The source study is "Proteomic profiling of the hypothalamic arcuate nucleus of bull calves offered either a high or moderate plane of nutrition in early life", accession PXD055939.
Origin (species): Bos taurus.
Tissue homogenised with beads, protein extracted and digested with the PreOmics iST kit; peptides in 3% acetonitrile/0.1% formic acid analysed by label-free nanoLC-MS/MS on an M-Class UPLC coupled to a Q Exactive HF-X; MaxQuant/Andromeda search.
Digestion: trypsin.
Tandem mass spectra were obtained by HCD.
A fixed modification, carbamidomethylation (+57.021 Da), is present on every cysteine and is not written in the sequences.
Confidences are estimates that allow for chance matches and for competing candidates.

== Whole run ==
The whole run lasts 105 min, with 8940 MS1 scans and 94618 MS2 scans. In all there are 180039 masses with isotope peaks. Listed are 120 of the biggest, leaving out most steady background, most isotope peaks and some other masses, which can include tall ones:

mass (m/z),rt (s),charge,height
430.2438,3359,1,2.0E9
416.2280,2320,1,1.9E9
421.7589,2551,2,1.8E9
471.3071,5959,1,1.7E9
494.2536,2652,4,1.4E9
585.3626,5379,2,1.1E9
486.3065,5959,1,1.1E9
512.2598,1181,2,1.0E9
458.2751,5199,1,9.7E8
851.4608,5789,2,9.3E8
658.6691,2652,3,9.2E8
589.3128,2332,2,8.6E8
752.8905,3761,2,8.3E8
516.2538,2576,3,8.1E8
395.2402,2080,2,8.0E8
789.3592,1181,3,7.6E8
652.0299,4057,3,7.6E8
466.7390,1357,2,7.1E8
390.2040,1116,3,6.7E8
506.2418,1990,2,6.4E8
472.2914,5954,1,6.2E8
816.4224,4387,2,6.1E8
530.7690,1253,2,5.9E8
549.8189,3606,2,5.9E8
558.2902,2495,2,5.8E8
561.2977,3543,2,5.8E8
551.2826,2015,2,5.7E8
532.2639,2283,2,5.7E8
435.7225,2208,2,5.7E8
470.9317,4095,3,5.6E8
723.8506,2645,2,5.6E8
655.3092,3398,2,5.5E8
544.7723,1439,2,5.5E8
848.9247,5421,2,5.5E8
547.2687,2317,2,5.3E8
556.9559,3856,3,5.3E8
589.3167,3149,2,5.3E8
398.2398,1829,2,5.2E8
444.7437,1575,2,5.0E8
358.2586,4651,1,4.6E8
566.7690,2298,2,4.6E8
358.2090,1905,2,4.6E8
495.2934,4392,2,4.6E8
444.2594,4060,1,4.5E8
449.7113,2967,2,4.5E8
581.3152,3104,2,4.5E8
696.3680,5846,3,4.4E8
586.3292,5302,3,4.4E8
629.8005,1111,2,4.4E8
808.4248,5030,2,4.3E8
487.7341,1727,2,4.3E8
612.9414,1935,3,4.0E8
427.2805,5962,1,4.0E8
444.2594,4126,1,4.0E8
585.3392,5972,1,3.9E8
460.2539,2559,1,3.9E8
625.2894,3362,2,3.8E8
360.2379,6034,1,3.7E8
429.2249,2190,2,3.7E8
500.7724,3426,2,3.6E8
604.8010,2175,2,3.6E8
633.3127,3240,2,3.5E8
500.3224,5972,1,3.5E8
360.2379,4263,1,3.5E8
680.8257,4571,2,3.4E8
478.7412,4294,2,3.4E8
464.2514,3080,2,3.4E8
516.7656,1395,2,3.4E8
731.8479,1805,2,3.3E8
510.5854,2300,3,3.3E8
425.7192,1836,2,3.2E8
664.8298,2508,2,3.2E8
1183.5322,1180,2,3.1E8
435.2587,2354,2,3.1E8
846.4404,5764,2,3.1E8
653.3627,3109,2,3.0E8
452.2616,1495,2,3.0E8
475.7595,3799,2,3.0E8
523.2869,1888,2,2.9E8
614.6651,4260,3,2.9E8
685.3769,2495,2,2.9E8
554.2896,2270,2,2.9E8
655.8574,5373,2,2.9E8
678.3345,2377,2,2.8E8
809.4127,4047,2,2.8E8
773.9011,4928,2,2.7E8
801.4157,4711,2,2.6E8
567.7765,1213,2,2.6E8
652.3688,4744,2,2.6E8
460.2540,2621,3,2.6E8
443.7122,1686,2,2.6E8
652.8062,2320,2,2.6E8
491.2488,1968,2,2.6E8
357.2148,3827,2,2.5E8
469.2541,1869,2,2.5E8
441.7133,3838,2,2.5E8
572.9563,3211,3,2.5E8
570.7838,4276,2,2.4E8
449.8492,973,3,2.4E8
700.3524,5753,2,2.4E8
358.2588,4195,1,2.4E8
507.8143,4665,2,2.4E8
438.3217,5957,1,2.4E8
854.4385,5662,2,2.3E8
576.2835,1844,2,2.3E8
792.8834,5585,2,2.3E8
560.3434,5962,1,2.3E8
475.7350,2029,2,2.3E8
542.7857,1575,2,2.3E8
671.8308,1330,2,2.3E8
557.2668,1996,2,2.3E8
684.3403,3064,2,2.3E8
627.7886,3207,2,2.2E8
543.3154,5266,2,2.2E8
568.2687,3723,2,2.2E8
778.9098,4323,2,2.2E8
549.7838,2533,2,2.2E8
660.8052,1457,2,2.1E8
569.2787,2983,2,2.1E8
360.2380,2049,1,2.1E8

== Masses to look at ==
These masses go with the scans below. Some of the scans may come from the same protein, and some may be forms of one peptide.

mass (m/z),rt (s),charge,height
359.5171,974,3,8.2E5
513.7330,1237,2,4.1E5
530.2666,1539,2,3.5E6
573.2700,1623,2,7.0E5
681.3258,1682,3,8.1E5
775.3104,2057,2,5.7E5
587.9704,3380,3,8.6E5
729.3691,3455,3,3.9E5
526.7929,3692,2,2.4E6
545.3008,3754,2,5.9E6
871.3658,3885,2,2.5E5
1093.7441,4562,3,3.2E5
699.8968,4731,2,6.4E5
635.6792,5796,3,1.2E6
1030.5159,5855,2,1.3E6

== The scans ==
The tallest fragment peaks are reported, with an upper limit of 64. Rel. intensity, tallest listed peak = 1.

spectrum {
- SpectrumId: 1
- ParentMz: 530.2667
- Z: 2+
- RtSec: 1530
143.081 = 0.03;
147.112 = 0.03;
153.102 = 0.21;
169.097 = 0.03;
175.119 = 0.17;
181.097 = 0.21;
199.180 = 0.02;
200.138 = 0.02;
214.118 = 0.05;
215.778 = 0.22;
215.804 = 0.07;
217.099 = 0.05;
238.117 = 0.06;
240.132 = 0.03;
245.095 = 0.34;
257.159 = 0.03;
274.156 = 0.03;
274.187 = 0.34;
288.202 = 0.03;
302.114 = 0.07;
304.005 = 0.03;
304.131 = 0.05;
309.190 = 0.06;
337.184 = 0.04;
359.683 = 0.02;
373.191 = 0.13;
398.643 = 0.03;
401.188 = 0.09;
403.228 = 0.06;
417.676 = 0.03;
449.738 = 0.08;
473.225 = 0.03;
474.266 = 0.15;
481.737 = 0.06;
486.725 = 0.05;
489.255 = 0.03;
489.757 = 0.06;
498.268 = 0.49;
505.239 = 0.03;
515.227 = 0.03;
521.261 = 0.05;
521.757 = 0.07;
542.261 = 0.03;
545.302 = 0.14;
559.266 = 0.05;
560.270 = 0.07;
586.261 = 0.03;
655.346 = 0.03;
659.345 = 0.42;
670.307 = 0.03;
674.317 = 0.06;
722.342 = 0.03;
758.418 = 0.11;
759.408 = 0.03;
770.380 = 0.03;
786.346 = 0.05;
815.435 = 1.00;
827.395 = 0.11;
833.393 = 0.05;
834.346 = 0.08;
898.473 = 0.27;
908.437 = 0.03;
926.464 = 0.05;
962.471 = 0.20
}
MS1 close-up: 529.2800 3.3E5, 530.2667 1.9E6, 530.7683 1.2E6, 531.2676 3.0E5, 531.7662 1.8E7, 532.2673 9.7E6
Sequences that fit: {"PM(+15.99)GVNAAEVR": "confident, 99%"}
Source protein: Trans-1,2-dihydrobenzene-1,2-diol dehydrogenase (DHDH, Q148L6)
Ions assigned:
  143.081 int(AA)
  175.119 y1+
  181.097 b2-CH4SO+
  214.118 int(VN)
  217.099 a2+
  238.117 b3-CH4SO+
  245.095 b2+
  257.159 y2-NH3+
  274.187 y2+
  302.114 b3+
  304.131 int(M(+15.99)GV)
  337.184 b4-CH4SO+
  373.191 a4+
  401.188 b4+
  403.228 y3+
  449.738 y9-CH4SO++
  473.225 y9-NH3++
  474.266 y4+
  481.737 y9++
  498.268 parent-CH4SO++
  515.227 b5+
  521.261 parent-H2O++
  521.757 parent-NH3++
  545.302 y5+
  586.261 b6+
  659.345 y6+
  722.342 b8-CH4SO+
  758.418 y7+
  786.346 b8+
  815.435 y8+
  898.473 y9-CH4SO+
  962.471 y9+

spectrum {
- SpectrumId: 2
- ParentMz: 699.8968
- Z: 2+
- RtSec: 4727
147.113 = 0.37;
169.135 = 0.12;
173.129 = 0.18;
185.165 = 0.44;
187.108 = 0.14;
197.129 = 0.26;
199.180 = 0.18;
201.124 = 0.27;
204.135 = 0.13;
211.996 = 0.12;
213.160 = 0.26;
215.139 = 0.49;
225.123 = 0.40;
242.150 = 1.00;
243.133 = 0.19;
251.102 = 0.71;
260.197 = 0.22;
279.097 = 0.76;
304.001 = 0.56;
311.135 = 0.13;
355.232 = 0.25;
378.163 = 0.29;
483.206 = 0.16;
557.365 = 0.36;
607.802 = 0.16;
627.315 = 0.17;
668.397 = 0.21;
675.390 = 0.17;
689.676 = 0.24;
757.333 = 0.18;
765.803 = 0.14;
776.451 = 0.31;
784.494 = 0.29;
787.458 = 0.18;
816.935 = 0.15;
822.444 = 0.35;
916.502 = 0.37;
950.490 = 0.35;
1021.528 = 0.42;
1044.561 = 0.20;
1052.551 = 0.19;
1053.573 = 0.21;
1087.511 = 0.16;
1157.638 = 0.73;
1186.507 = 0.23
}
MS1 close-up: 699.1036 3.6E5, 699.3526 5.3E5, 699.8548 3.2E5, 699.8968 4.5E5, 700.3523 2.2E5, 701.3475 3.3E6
Sequences that fit: {"LQLQEDELAVLK": "confident, 99%"}
Source protein: EMAP like 2 (EML2, A0A3Q1LJU5)
Ions assigned:
  147.113 y1+
  225.123 b2-NH3+
  242.150 b2+
  260.197 y2+
  355.232 b3+
  787.458 y7+
  916.502 y8+
  1044.561 y9+
  1157.638 y10+

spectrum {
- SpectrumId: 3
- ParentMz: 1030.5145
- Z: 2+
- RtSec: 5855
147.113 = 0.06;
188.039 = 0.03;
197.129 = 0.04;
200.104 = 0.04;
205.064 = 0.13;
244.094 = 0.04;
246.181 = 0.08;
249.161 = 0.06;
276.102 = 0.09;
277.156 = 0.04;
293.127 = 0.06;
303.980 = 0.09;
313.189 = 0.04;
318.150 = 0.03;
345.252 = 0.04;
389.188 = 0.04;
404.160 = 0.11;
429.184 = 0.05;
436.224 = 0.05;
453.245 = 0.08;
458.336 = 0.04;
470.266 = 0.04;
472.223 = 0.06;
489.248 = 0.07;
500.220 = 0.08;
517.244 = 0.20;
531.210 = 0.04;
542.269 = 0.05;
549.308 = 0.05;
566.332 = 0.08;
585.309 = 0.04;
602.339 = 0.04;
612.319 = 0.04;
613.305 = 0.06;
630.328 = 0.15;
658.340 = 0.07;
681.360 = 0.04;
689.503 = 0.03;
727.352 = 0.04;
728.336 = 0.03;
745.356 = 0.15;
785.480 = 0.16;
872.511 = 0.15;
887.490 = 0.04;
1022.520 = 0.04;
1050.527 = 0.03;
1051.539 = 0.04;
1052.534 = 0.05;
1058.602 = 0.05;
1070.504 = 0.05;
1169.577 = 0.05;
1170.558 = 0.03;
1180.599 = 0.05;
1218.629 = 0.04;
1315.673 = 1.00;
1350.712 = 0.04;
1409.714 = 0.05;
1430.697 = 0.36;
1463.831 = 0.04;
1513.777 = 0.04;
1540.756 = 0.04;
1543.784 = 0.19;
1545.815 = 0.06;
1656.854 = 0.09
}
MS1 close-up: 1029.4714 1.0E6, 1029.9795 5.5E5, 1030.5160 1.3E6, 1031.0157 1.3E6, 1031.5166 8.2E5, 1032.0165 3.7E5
Sequences that fit: {"GM(+15.99)AQLLDPCWSPTELVVK": "confident, 99%"}
Source protein: Trans-1,2-dihydrobenzene-1,2-diol dehydrogenase (DHDH, Q148L6)
Ions assigned:
  147.113 y1+
  200.104 int(AQ)
  205.064 b2+
  246.181 y2+
  276.102 b3+
  313.189 int(AQL)
  345.252 y3+
  404.160 b4+
  453.245 b5-CH4SO+
  458.336 y4+
  472.223 int(WSPT)
  489.248 a5+
  500.220 b5-NH3+
  517.244 b5+
  566.332 b6-CH4SO+
  612.319 b6-H2O+
  613.305 b6-NH3+
  630.328 b6+
  658.340 y11++
  681.360 b7-CH4SO+
  727.352 b7-H2O+
  728.336 b7-NH3+
  745.356 b7+
  785.480 y7+
  872.511 y8+
  1218.629 y10+
  1315.673 y11+
  1430.697 y12+
  1543.784 y13+
  1656.854 y14+

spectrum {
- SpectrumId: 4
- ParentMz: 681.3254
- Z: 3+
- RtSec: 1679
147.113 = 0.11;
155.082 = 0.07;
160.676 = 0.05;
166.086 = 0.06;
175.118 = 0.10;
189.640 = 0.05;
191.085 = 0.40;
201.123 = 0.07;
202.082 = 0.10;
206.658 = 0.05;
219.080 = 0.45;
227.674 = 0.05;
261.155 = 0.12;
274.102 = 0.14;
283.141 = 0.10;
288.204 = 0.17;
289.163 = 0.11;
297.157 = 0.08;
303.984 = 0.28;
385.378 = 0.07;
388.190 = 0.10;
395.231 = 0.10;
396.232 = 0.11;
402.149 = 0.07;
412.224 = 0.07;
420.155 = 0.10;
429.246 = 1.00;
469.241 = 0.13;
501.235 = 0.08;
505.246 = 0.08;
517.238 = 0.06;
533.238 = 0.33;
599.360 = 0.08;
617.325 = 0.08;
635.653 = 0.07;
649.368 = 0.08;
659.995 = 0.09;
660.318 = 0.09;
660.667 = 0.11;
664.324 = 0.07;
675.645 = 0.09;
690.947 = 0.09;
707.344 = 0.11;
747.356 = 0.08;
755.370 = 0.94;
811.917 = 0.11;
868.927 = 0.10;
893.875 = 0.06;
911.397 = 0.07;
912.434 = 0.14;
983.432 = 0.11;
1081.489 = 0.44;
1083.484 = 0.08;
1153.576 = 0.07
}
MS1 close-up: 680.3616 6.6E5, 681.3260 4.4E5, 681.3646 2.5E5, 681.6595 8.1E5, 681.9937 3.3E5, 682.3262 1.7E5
Sequences that fit: {"M(+15.99)ASNLPSTADSSHQAVPANK": "fairly confident, 90%"}
Source protein: Spermatogenesis associated serine rich 2 like (SPATS2L, A0A3Q1NMR2)
Ions assigned:
  147.113 y1+
  155.082 b2-CH4SO+
  191.085 a2+
  202.082 int(SN)
  219.080 b2+
  261.155 y2+
  274.102 int(ADS)
  283.141 int(PAN)
  402.149 b4-H2O+
  412.224 y4-NH3+
  420.155 b4+
  429.246 y4+
  469.241 b5-CH4SO+
  505.246 a5+
  533.238 b5+
  599.360 y6+
  659.995 parent-CH4SO+++
  675.645 parent-NH3+++
  755.370 y15++
  811.917 y16++
  868.927 y17++
  912.434 y18++
  1153.576 y11+

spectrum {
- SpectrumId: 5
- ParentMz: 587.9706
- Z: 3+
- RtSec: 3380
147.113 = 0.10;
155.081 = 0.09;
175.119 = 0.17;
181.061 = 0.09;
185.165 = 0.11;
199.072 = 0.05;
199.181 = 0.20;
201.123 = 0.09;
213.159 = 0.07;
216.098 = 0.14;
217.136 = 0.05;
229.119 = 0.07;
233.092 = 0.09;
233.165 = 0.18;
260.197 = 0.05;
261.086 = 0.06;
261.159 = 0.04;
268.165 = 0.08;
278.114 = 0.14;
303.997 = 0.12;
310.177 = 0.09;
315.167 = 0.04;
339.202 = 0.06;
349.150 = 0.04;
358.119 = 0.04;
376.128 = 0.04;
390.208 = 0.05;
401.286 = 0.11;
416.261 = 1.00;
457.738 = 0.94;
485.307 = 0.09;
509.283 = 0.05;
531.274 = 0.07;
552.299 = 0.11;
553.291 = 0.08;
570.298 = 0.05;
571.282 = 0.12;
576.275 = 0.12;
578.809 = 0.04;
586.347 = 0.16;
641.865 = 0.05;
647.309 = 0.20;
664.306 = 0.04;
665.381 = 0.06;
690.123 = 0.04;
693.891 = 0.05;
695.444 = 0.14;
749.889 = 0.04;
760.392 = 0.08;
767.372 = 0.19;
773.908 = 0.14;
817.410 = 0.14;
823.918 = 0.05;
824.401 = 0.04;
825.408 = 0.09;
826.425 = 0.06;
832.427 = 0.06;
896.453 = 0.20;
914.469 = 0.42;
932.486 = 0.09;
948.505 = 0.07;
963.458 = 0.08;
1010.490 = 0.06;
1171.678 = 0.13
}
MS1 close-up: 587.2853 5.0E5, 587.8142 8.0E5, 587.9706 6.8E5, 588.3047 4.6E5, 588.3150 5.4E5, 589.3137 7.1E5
Sequences that fit: {"SQCSQPELHPLPQLK": "confident, 99%"}
Source protein: Serine/threonine-protein phosphatase 2A 56 kDa regulatory subunit (PPP2R5A, A2VDZ0)
Ions assigned:
  147.113 y1+
  199.072 b2-NH3+
  216.098 b2+
  260.197 y2+
  358.119 b3-H2O+
  376.128 b3+
  485.307 y4+
  586.347 y10++
  641.865 y11-NH3++
  693.891 y12++
  695.444 y6+
  773.908 y13++
  1171.678 y10+
Likely also present: IFPGLAADQSR [z=2] - y1+ 175.119, b2+ 261.159, y3+ 390.208, y5+ 576.275, y6+ 647.309, y7+ 760.392, y8+ 817.410, y9+ 914.469

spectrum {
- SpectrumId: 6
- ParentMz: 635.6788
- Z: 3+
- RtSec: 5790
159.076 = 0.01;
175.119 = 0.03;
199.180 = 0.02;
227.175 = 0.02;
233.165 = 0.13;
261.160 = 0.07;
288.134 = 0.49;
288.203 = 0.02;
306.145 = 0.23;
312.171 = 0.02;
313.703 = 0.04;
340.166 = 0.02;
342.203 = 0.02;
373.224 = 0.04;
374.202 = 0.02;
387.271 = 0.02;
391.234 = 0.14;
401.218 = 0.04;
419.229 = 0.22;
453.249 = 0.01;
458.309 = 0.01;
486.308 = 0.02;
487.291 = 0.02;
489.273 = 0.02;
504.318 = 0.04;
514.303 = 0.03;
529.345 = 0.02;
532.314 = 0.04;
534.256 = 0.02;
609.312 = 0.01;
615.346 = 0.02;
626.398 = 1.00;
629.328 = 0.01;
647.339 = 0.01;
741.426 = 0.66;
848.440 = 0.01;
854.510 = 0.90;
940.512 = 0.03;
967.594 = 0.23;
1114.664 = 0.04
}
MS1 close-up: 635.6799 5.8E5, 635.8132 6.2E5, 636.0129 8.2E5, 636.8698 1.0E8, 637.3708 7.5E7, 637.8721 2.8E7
Sequences that fit: {"HAGVPFLGSVPLDPELTR": "tentative, 60%"}
Source protein: Cytosolic Fe-S cluster assembly factor NUBP2 (NUBP2, Q3MHY6), if the peptide is right
Ions assigned:
  175.119 y1+
  609.312 b6+
  615.346 y5+
  848.440 b9-H2O+
  940.512 y8+

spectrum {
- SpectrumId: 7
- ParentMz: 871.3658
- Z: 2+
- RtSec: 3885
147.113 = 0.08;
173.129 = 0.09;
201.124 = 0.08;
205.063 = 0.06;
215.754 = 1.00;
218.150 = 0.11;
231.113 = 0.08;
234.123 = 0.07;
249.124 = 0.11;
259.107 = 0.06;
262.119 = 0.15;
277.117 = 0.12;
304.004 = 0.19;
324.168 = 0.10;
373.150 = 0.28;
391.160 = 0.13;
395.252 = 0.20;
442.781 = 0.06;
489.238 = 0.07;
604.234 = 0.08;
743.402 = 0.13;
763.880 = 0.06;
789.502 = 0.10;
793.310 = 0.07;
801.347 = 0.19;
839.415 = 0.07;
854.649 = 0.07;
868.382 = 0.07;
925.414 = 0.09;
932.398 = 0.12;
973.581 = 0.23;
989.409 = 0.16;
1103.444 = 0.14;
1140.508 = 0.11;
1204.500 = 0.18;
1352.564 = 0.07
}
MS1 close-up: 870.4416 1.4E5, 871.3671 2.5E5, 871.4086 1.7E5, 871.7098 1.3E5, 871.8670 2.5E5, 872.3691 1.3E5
Sequences that fit: {"EFNFTNGMGM(+15.99)SYEAK": "confident, 98%"}
Source protein: Trans-1,2-dihydrobenzene-1,2-diol dehydrogenase (DHDH, Q148L6)
Ions assigned:
  147.113 y1+
  201.124 y2-NH3+
  218.150 y2+
  249.124 a2+
  259.107 b2-H2O+
  277.117 b2+
  373.150 b3-H2O+
  391.160 b3+
  793.310 b7-NH3+
  801.347 y7+
  925.414 y9-CH4SO+
  932.398 y8+
  989.409 y9+
  1103.444 y10+
  1140.508 y11-CH4SO+
  1204.500 y11+

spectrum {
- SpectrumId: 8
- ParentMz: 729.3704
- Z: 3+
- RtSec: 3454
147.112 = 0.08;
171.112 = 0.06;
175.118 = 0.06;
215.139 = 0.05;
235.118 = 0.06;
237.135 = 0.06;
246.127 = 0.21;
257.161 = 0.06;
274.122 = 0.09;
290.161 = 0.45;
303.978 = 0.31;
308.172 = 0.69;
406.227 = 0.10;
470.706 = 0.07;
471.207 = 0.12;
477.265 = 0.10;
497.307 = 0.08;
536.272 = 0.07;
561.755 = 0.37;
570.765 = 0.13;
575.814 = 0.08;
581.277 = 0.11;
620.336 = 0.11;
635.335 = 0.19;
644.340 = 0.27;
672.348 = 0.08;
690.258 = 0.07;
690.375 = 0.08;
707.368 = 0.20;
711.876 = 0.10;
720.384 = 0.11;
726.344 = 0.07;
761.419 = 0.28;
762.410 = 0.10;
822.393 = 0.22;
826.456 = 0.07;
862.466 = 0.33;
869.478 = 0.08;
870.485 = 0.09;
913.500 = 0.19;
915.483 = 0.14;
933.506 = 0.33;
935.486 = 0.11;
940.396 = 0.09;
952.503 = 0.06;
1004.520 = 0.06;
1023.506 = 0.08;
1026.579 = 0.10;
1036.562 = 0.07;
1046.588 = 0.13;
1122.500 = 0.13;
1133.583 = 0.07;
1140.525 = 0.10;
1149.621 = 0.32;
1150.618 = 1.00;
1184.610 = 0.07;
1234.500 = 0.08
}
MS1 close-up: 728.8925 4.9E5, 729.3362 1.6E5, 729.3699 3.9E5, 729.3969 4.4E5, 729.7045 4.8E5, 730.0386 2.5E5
Sequences that fit: {"CLAVHPDM(+15.99)VTIATGQVAGTTK": "confident, 99%"}
Source protein: EMAP like 2 (EML2, A0A3Q1LJU5)
Ions assigned:
  147.112 y1+
  246.127 a2+
  274.122 b2+
  308.172 int(AVH)
  406.227 y4+
  470.706 b8++
  477.265 y5+
  561.755 b10-H2O++
  570.765 b10++
  581.277 b5+
  761.419 y8+
  862.466 y9+
  915.483 y10-H2O+
  933.506 y10+
  940.396 b8+
  1004.520 y20-H2O++
  1046.588 y11+
  1122.500 b10-H2O+
  1140.525 b10+

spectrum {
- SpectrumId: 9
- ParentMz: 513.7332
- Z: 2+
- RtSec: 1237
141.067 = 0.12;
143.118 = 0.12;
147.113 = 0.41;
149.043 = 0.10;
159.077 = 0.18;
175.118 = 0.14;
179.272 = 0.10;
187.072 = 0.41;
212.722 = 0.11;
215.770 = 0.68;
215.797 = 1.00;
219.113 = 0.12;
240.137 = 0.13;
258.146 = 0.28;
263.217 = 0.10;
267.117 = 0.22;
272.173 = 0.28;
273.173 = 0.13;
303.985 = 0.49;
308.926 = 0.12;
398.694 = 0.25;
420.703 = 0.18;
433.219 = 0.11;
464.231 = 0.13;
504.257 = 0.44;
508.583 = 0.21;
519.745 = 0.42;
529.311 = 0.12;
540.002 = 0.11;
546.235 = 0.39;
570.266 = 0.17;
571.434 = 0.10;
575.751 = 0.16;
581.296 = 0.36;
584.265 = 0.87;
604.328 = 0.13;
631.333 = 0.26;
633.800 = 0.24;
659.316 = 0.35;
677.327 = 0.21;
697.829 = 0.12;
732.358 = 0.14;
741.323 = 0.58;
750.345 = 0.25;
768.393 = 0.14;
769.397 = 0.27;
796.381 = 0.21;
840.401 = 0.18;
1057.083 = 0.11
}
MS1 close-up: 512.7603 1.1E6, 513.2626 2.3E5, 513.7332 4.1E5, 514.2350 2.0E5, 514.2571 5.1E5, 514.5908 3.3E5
Sequences that fit: {"GEVCSM(+15.99)ISK": "confident, 98%"}
Source protein: Centromere/kinetochore protein zw10 homolog (ZW10, A0AAF6DLP6)
Ions assigned:
  147.113 y1+
  159.077 a2+
  187.072 b2+
  258.146 a3+
  420.703 y7++
  581.296 y5+
  677.327 y6-CH4SO+
  741.323 y6+
  840.401 y7+

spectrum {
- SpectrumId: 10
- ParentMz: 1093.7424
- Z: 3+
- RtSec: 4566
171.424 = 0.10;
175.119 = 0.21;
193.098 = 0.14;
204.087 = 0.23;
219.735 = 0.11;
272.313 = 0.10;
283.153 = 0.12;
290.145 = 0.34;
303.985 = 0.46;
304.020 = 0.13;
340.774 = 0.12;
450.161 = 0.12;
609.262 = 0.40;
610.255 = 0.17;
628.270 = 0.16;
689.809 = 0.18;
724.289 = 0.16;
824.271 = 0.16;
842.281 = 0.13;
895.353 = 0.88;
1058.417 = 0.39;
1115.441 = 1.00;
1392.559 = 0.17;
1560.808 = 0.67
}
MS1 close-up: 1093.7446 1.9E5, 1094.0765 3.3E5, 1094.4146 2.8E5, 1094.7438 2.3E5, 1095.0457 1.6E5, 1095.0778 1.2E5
Sequences that fit: {"GGDGYDGGYGGFDDYGGYNNYGYGNDGFDDR": "fairly confident, 90%"}
Source protein: Heterogeneous nuclear ribonucleoprotein H3 (HNRNPH3, A0A3Q1N8Z4)
Ions assigned:
  175.119 y1+
  290.145 y2+
  450.161 b5+
  609.262 y5+
  724.289 y6+
  895.353 y8+
  1058.417 y9+
  1115.441 y10+

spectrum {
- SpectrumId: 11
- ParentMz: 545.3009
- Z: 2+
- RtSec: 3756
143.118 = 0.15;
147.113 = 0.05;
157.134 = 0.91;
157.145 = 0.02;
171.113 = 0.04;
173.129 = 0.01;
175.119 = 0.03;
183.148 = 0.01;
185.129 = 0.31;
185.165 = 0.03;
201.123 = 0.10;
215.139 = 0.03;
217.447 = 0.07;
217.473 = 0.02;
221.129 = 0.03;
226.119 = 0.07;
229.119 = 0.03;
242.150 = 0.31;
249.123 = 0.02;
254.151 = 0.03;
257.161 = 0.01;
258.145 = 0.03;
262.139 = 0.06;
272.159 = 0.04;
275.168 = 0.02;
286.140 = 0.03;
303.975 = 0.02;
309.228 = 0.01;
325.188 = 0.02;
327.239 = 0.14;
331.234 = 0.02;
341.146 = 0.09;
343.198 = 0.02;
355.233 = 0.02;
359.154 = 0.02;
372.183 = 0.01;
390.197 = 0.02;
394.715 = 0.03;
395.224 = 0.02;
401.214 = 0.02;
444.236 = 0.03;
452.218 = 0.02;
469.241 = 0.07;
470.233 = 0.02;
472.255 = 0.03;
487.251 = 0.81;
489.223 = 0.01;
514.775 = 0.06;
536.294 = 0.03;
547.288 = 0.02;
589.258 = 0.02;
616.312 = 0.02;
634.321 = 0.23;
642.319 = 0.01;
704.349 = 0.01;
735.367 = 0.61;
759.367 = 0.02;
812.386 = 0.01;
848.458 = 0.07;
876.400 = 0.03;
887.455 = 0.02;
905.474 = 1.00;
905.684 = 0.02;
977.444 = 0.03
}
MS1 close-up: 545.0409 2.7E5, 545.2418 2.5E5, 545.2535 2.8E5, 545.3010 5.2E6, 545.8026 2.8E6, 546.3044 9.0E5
Sequences that fit: {"AIGITFPQDK": "confident, 99%"}
Source protein: Trans-1,2-dihydrobenzene-1,2-diol dehydrogenase (DHDH, Q148L6)
Ions assigned:
  143.118 int(IG-CO)
  147.113 y1+
  157.134 a2+
  171.113 int(IG)
  185.129 b2+
  215.139 int(IT)
  221.129 int(TF-CO)
  226.119 int(PQ)
  242.150 b3+
  249.123 int(TF)
  254.151 int(GIT-H2O)
  262.139 y2+
  272.159 int(GIT)
  327.239 a4+
  341.146 int(PQD)
  355.233 b4+
  372.183 y3-H2O+
  390.197 y3+
  444.236 y8-H2O++
  469.241 y4-H2O+
  487.251 y4+
  536.294 parent-H2O++
  616.312 y5-H2O+
  634.321 y5+
  735.367 y6+
  848.458 y7+
  887.455 y8-H2O+
  905.474 y8+

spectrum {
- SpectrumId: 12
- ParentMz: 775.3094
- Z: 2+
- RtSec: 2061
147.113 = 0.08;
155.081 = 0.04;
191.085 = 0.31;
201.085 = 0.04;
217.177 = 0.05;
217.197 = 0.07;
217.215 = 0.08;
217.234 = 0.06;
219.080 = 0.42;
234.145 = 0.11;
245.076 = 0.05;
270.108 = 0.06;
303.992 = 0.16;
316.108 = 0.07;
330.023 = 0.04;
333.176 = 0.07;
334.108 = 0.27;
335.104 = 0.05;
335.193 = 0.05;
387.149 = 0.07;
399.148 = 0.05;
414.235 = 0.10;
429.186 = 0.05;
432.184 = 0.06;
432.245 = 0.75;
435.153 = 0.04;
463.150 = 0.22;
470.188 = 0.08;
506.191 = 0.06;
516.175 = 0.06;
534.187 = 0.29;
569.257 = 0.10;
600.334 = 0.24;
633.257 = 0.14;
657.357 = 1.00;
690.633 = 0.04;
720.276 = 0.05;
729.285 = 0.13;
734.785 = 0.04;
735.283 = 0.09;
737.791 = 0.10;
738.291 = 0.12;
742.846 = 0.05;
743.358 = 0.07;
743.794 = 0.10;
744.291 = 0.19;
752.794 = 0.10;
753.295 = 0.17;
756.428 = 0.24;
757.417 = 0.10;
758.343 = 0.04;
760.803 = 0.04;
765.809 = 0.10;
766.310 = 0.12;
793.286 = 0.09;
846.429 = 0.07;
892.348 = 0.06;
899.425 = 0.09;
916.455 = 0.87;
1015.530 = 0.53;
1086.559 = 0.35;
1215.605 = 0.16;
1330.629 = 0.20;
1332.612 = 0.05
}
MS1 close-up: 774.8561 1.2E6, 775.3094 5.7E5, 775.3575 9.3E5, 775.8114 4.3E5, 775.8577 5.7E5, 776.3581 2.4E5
Sequences that fit: not identified

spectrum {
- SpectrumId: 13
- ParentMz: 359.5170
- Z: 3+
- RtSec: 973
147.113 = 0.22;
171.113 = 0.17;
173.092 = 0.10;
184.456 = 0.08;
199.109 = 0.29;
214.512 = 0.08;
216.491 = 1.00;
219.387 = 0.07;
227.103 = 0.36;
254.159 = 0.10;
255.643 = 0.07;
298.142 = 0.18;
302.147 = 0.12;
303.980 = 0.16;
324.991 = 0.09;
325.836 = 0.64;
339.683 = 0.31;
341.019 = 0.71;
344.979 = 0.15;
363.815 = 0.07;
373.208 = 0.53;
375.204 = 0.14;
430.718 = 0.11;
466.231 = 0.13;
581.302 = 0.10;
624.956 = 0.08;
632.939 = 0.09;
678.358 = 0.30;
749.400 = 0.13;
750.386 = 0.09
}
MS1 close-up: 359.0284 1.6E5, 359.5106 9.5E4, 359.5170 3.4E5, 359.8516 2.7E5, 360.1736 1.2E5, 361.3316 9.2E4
Sequences that fit: {"TPEAPAHPEK": "confident, 99%"}
Source protein: Spermatogenesis associated serine rich 2 like (SPATS2L, A0A3Q1NMR2)
Ions assigned:
  147.113 y1+
  171.113 a2+
  199.109 b2+
  298.142 int(PEA)
  325.836 y9+++
  339.683 y6++
  373.208 y3+
  375.204 y7++
  430.718 y8-H2O++
  466.231 int(PEAPA)
  581.302 y5+
  678.358 y6+
  749.400 y7+

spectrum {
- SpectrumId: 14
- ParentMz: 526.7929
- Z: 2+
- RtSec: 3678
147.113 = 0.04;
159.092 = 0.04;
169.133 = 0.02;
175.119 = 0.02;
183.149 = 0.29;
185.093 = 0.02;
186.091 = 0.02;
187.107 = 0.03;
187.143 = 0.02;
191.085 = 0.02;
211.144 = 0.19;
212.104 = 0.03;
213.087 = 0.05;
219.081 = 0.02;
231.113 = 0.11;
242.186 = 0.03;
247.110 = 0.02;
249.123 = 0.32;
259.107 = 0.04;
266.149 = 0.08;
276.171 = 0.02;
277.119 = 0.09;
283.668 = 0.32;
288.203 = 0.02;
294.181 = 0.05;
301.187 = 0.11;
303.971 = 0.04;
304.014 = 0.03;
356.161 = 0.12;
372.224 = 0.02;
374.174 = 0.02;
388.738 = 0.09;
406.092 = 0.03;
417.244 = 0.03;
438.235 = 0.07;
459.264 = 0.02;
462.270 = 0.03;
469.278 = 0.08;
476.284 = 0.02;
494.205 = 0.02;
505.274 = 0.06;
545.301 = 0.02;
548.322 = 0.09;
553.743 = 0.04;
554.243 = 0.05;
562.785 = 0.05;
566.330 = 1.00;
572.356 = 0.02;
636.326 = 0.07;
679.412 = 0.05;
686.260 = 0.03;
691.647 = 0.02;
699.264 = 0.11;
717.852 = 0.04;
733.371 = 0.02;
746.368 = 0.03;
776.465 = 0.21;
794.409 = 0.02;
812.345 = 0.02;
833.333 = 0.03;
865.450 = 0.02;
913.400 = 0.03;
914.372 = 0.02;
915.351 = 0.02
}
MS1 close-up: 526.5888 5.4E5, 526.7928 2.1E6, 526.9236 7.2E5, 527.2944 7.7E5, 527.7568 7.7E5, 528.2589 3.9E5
Sequences that fit: {"EFPLPPAPGK": "confident, 99%"}
Source protein: Trans-1,2-dihydrobenzene-1,2-diol dehydrogenase (DHDH, Q148L6)
Ions assigned:
  147.113 y1+
  183.149 int(PL-CO)
  187.107 y2-NH3+
  211.144 int(PL)
  249.123 a2+
  259.107 b2-H2O+
  266.149 int(PPA)
  277.119 b2+
  283.668 y6++
  301.187 y3+
  356.161 b3-H2O+
  372.224 y4+
  374.174 b3+
  388.738 y8++
  462.270 y9++
  469.278 y5+
  476.284 int(PLPPA)
  566.330 y6+
  679.412 y7+
  776.465 y8+

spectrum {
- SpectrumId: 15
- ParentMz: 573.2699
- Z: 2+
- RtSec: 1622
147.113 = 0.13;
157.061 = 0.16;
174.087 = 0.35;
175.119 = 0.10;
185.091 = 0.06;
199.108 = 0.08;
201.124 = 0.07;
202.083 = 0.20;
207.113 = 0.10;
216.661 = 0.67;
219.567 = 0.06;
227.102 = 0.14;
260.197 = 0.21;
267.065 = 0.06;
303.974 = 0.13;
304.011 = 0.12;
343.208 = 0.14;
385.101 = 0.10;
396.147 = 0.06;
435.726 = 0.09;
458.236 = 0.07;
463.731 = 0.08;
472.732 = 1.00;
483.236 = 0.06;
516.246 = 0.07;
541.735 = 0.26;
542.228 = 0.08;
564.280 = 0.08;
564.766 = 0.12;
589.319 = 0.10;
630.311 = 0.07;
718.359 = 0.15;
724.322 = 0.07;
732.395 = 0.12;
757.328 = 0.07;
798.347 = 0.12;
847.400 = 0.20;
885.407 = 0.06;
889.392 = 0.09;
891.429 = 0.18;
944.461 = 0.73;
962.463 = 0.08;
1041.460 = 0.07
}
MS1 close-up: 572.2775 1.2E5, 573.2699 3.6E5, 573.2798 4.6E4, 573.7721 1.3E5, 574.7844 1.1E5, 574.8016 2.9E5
Sequences that fit: {"NSPEEEAELK": "confident, 99%"}
Source protein: BAG family molecular chaperone regulator 1 (BAG1, A0AAA9S5M1)
Ions assigned:
  147.113 y1+
  174.087 a2+
  185.091 int(SP)
  199.108 int(PE-CO)
  202.083 b2+
  227.102 int(PE)
  260.197 y2+
  463.731 y8-H2O++
  472.732 y8++
  516.246 y9++
  564.766 parent-NH3++
  589.319 y5+
  718.359 y6+
  847.400 y7+
  944.461 y8+

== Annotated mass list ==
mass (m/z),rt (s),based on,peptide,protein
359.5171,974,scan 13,TPEAPAHPEK,SPATS2L
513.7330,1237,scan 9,GEVCSM(+15.99)ISK,ZW10
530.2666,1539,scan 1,PM(+15.99)GVNAAEVR,DHDH
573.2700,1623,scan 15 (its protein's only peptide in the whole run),NSPEEEAELK,BAG1 (rests on one peptide)
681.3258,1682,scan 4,M(+15.99)ASNLPSTADSSHQAVPANK,SPATS2L
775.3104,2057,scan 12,unknown,-
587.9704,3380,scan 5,SQCSQPELHPLPQLK,PPP2R5A
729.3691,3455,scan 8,CLAVHPDM(+15.99)VTIATGQVAGTTK,EML2
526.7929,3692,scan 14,EFPLPPAPGK,DHDH
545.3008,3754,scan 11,AIGITFPQDK,DHDH
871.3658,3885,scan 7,EFNFTNGMGM(+15.99)SYEAK,DHDH
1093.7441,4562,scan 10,GGDGYDGGYGGFDDYGGYNNYGYGNDGFDDR,HNRNPH3
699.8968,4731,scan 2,LQLQEDELAVLK,EML2
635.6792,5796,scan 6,HAGVPFLGSVPLDPELTR (uncertain),"NUBP2, if the peptide is right"
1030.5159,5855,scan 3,GM(+15.99)AQLLDPCWSPTELVVK,DHDH

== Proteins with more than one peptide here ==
- Scans 1, 3, 7, 11 and 14: 5 peptides of Trans-1,2-dihydrobenzene-1,2-diol dehydrogenase (DHDH, Q148L6). These scans cover residues 98-107, 245-262, 267-291 and 325-334 of its 335 residues.
- Scans 2 and 8: 2 peptides of EMAP like 2 (EML2, A0A3Q1LJU5). These scans cover residues 14-25 and 245-265 of its 784 residues.
- Scans 4 and 13: 2 peptides of Spermatogenesis associated serine rich 2 like (SPATS2L, A0A3Q1NMR2). These scans cover residues 415-434 and 506-515 of its 566 residues.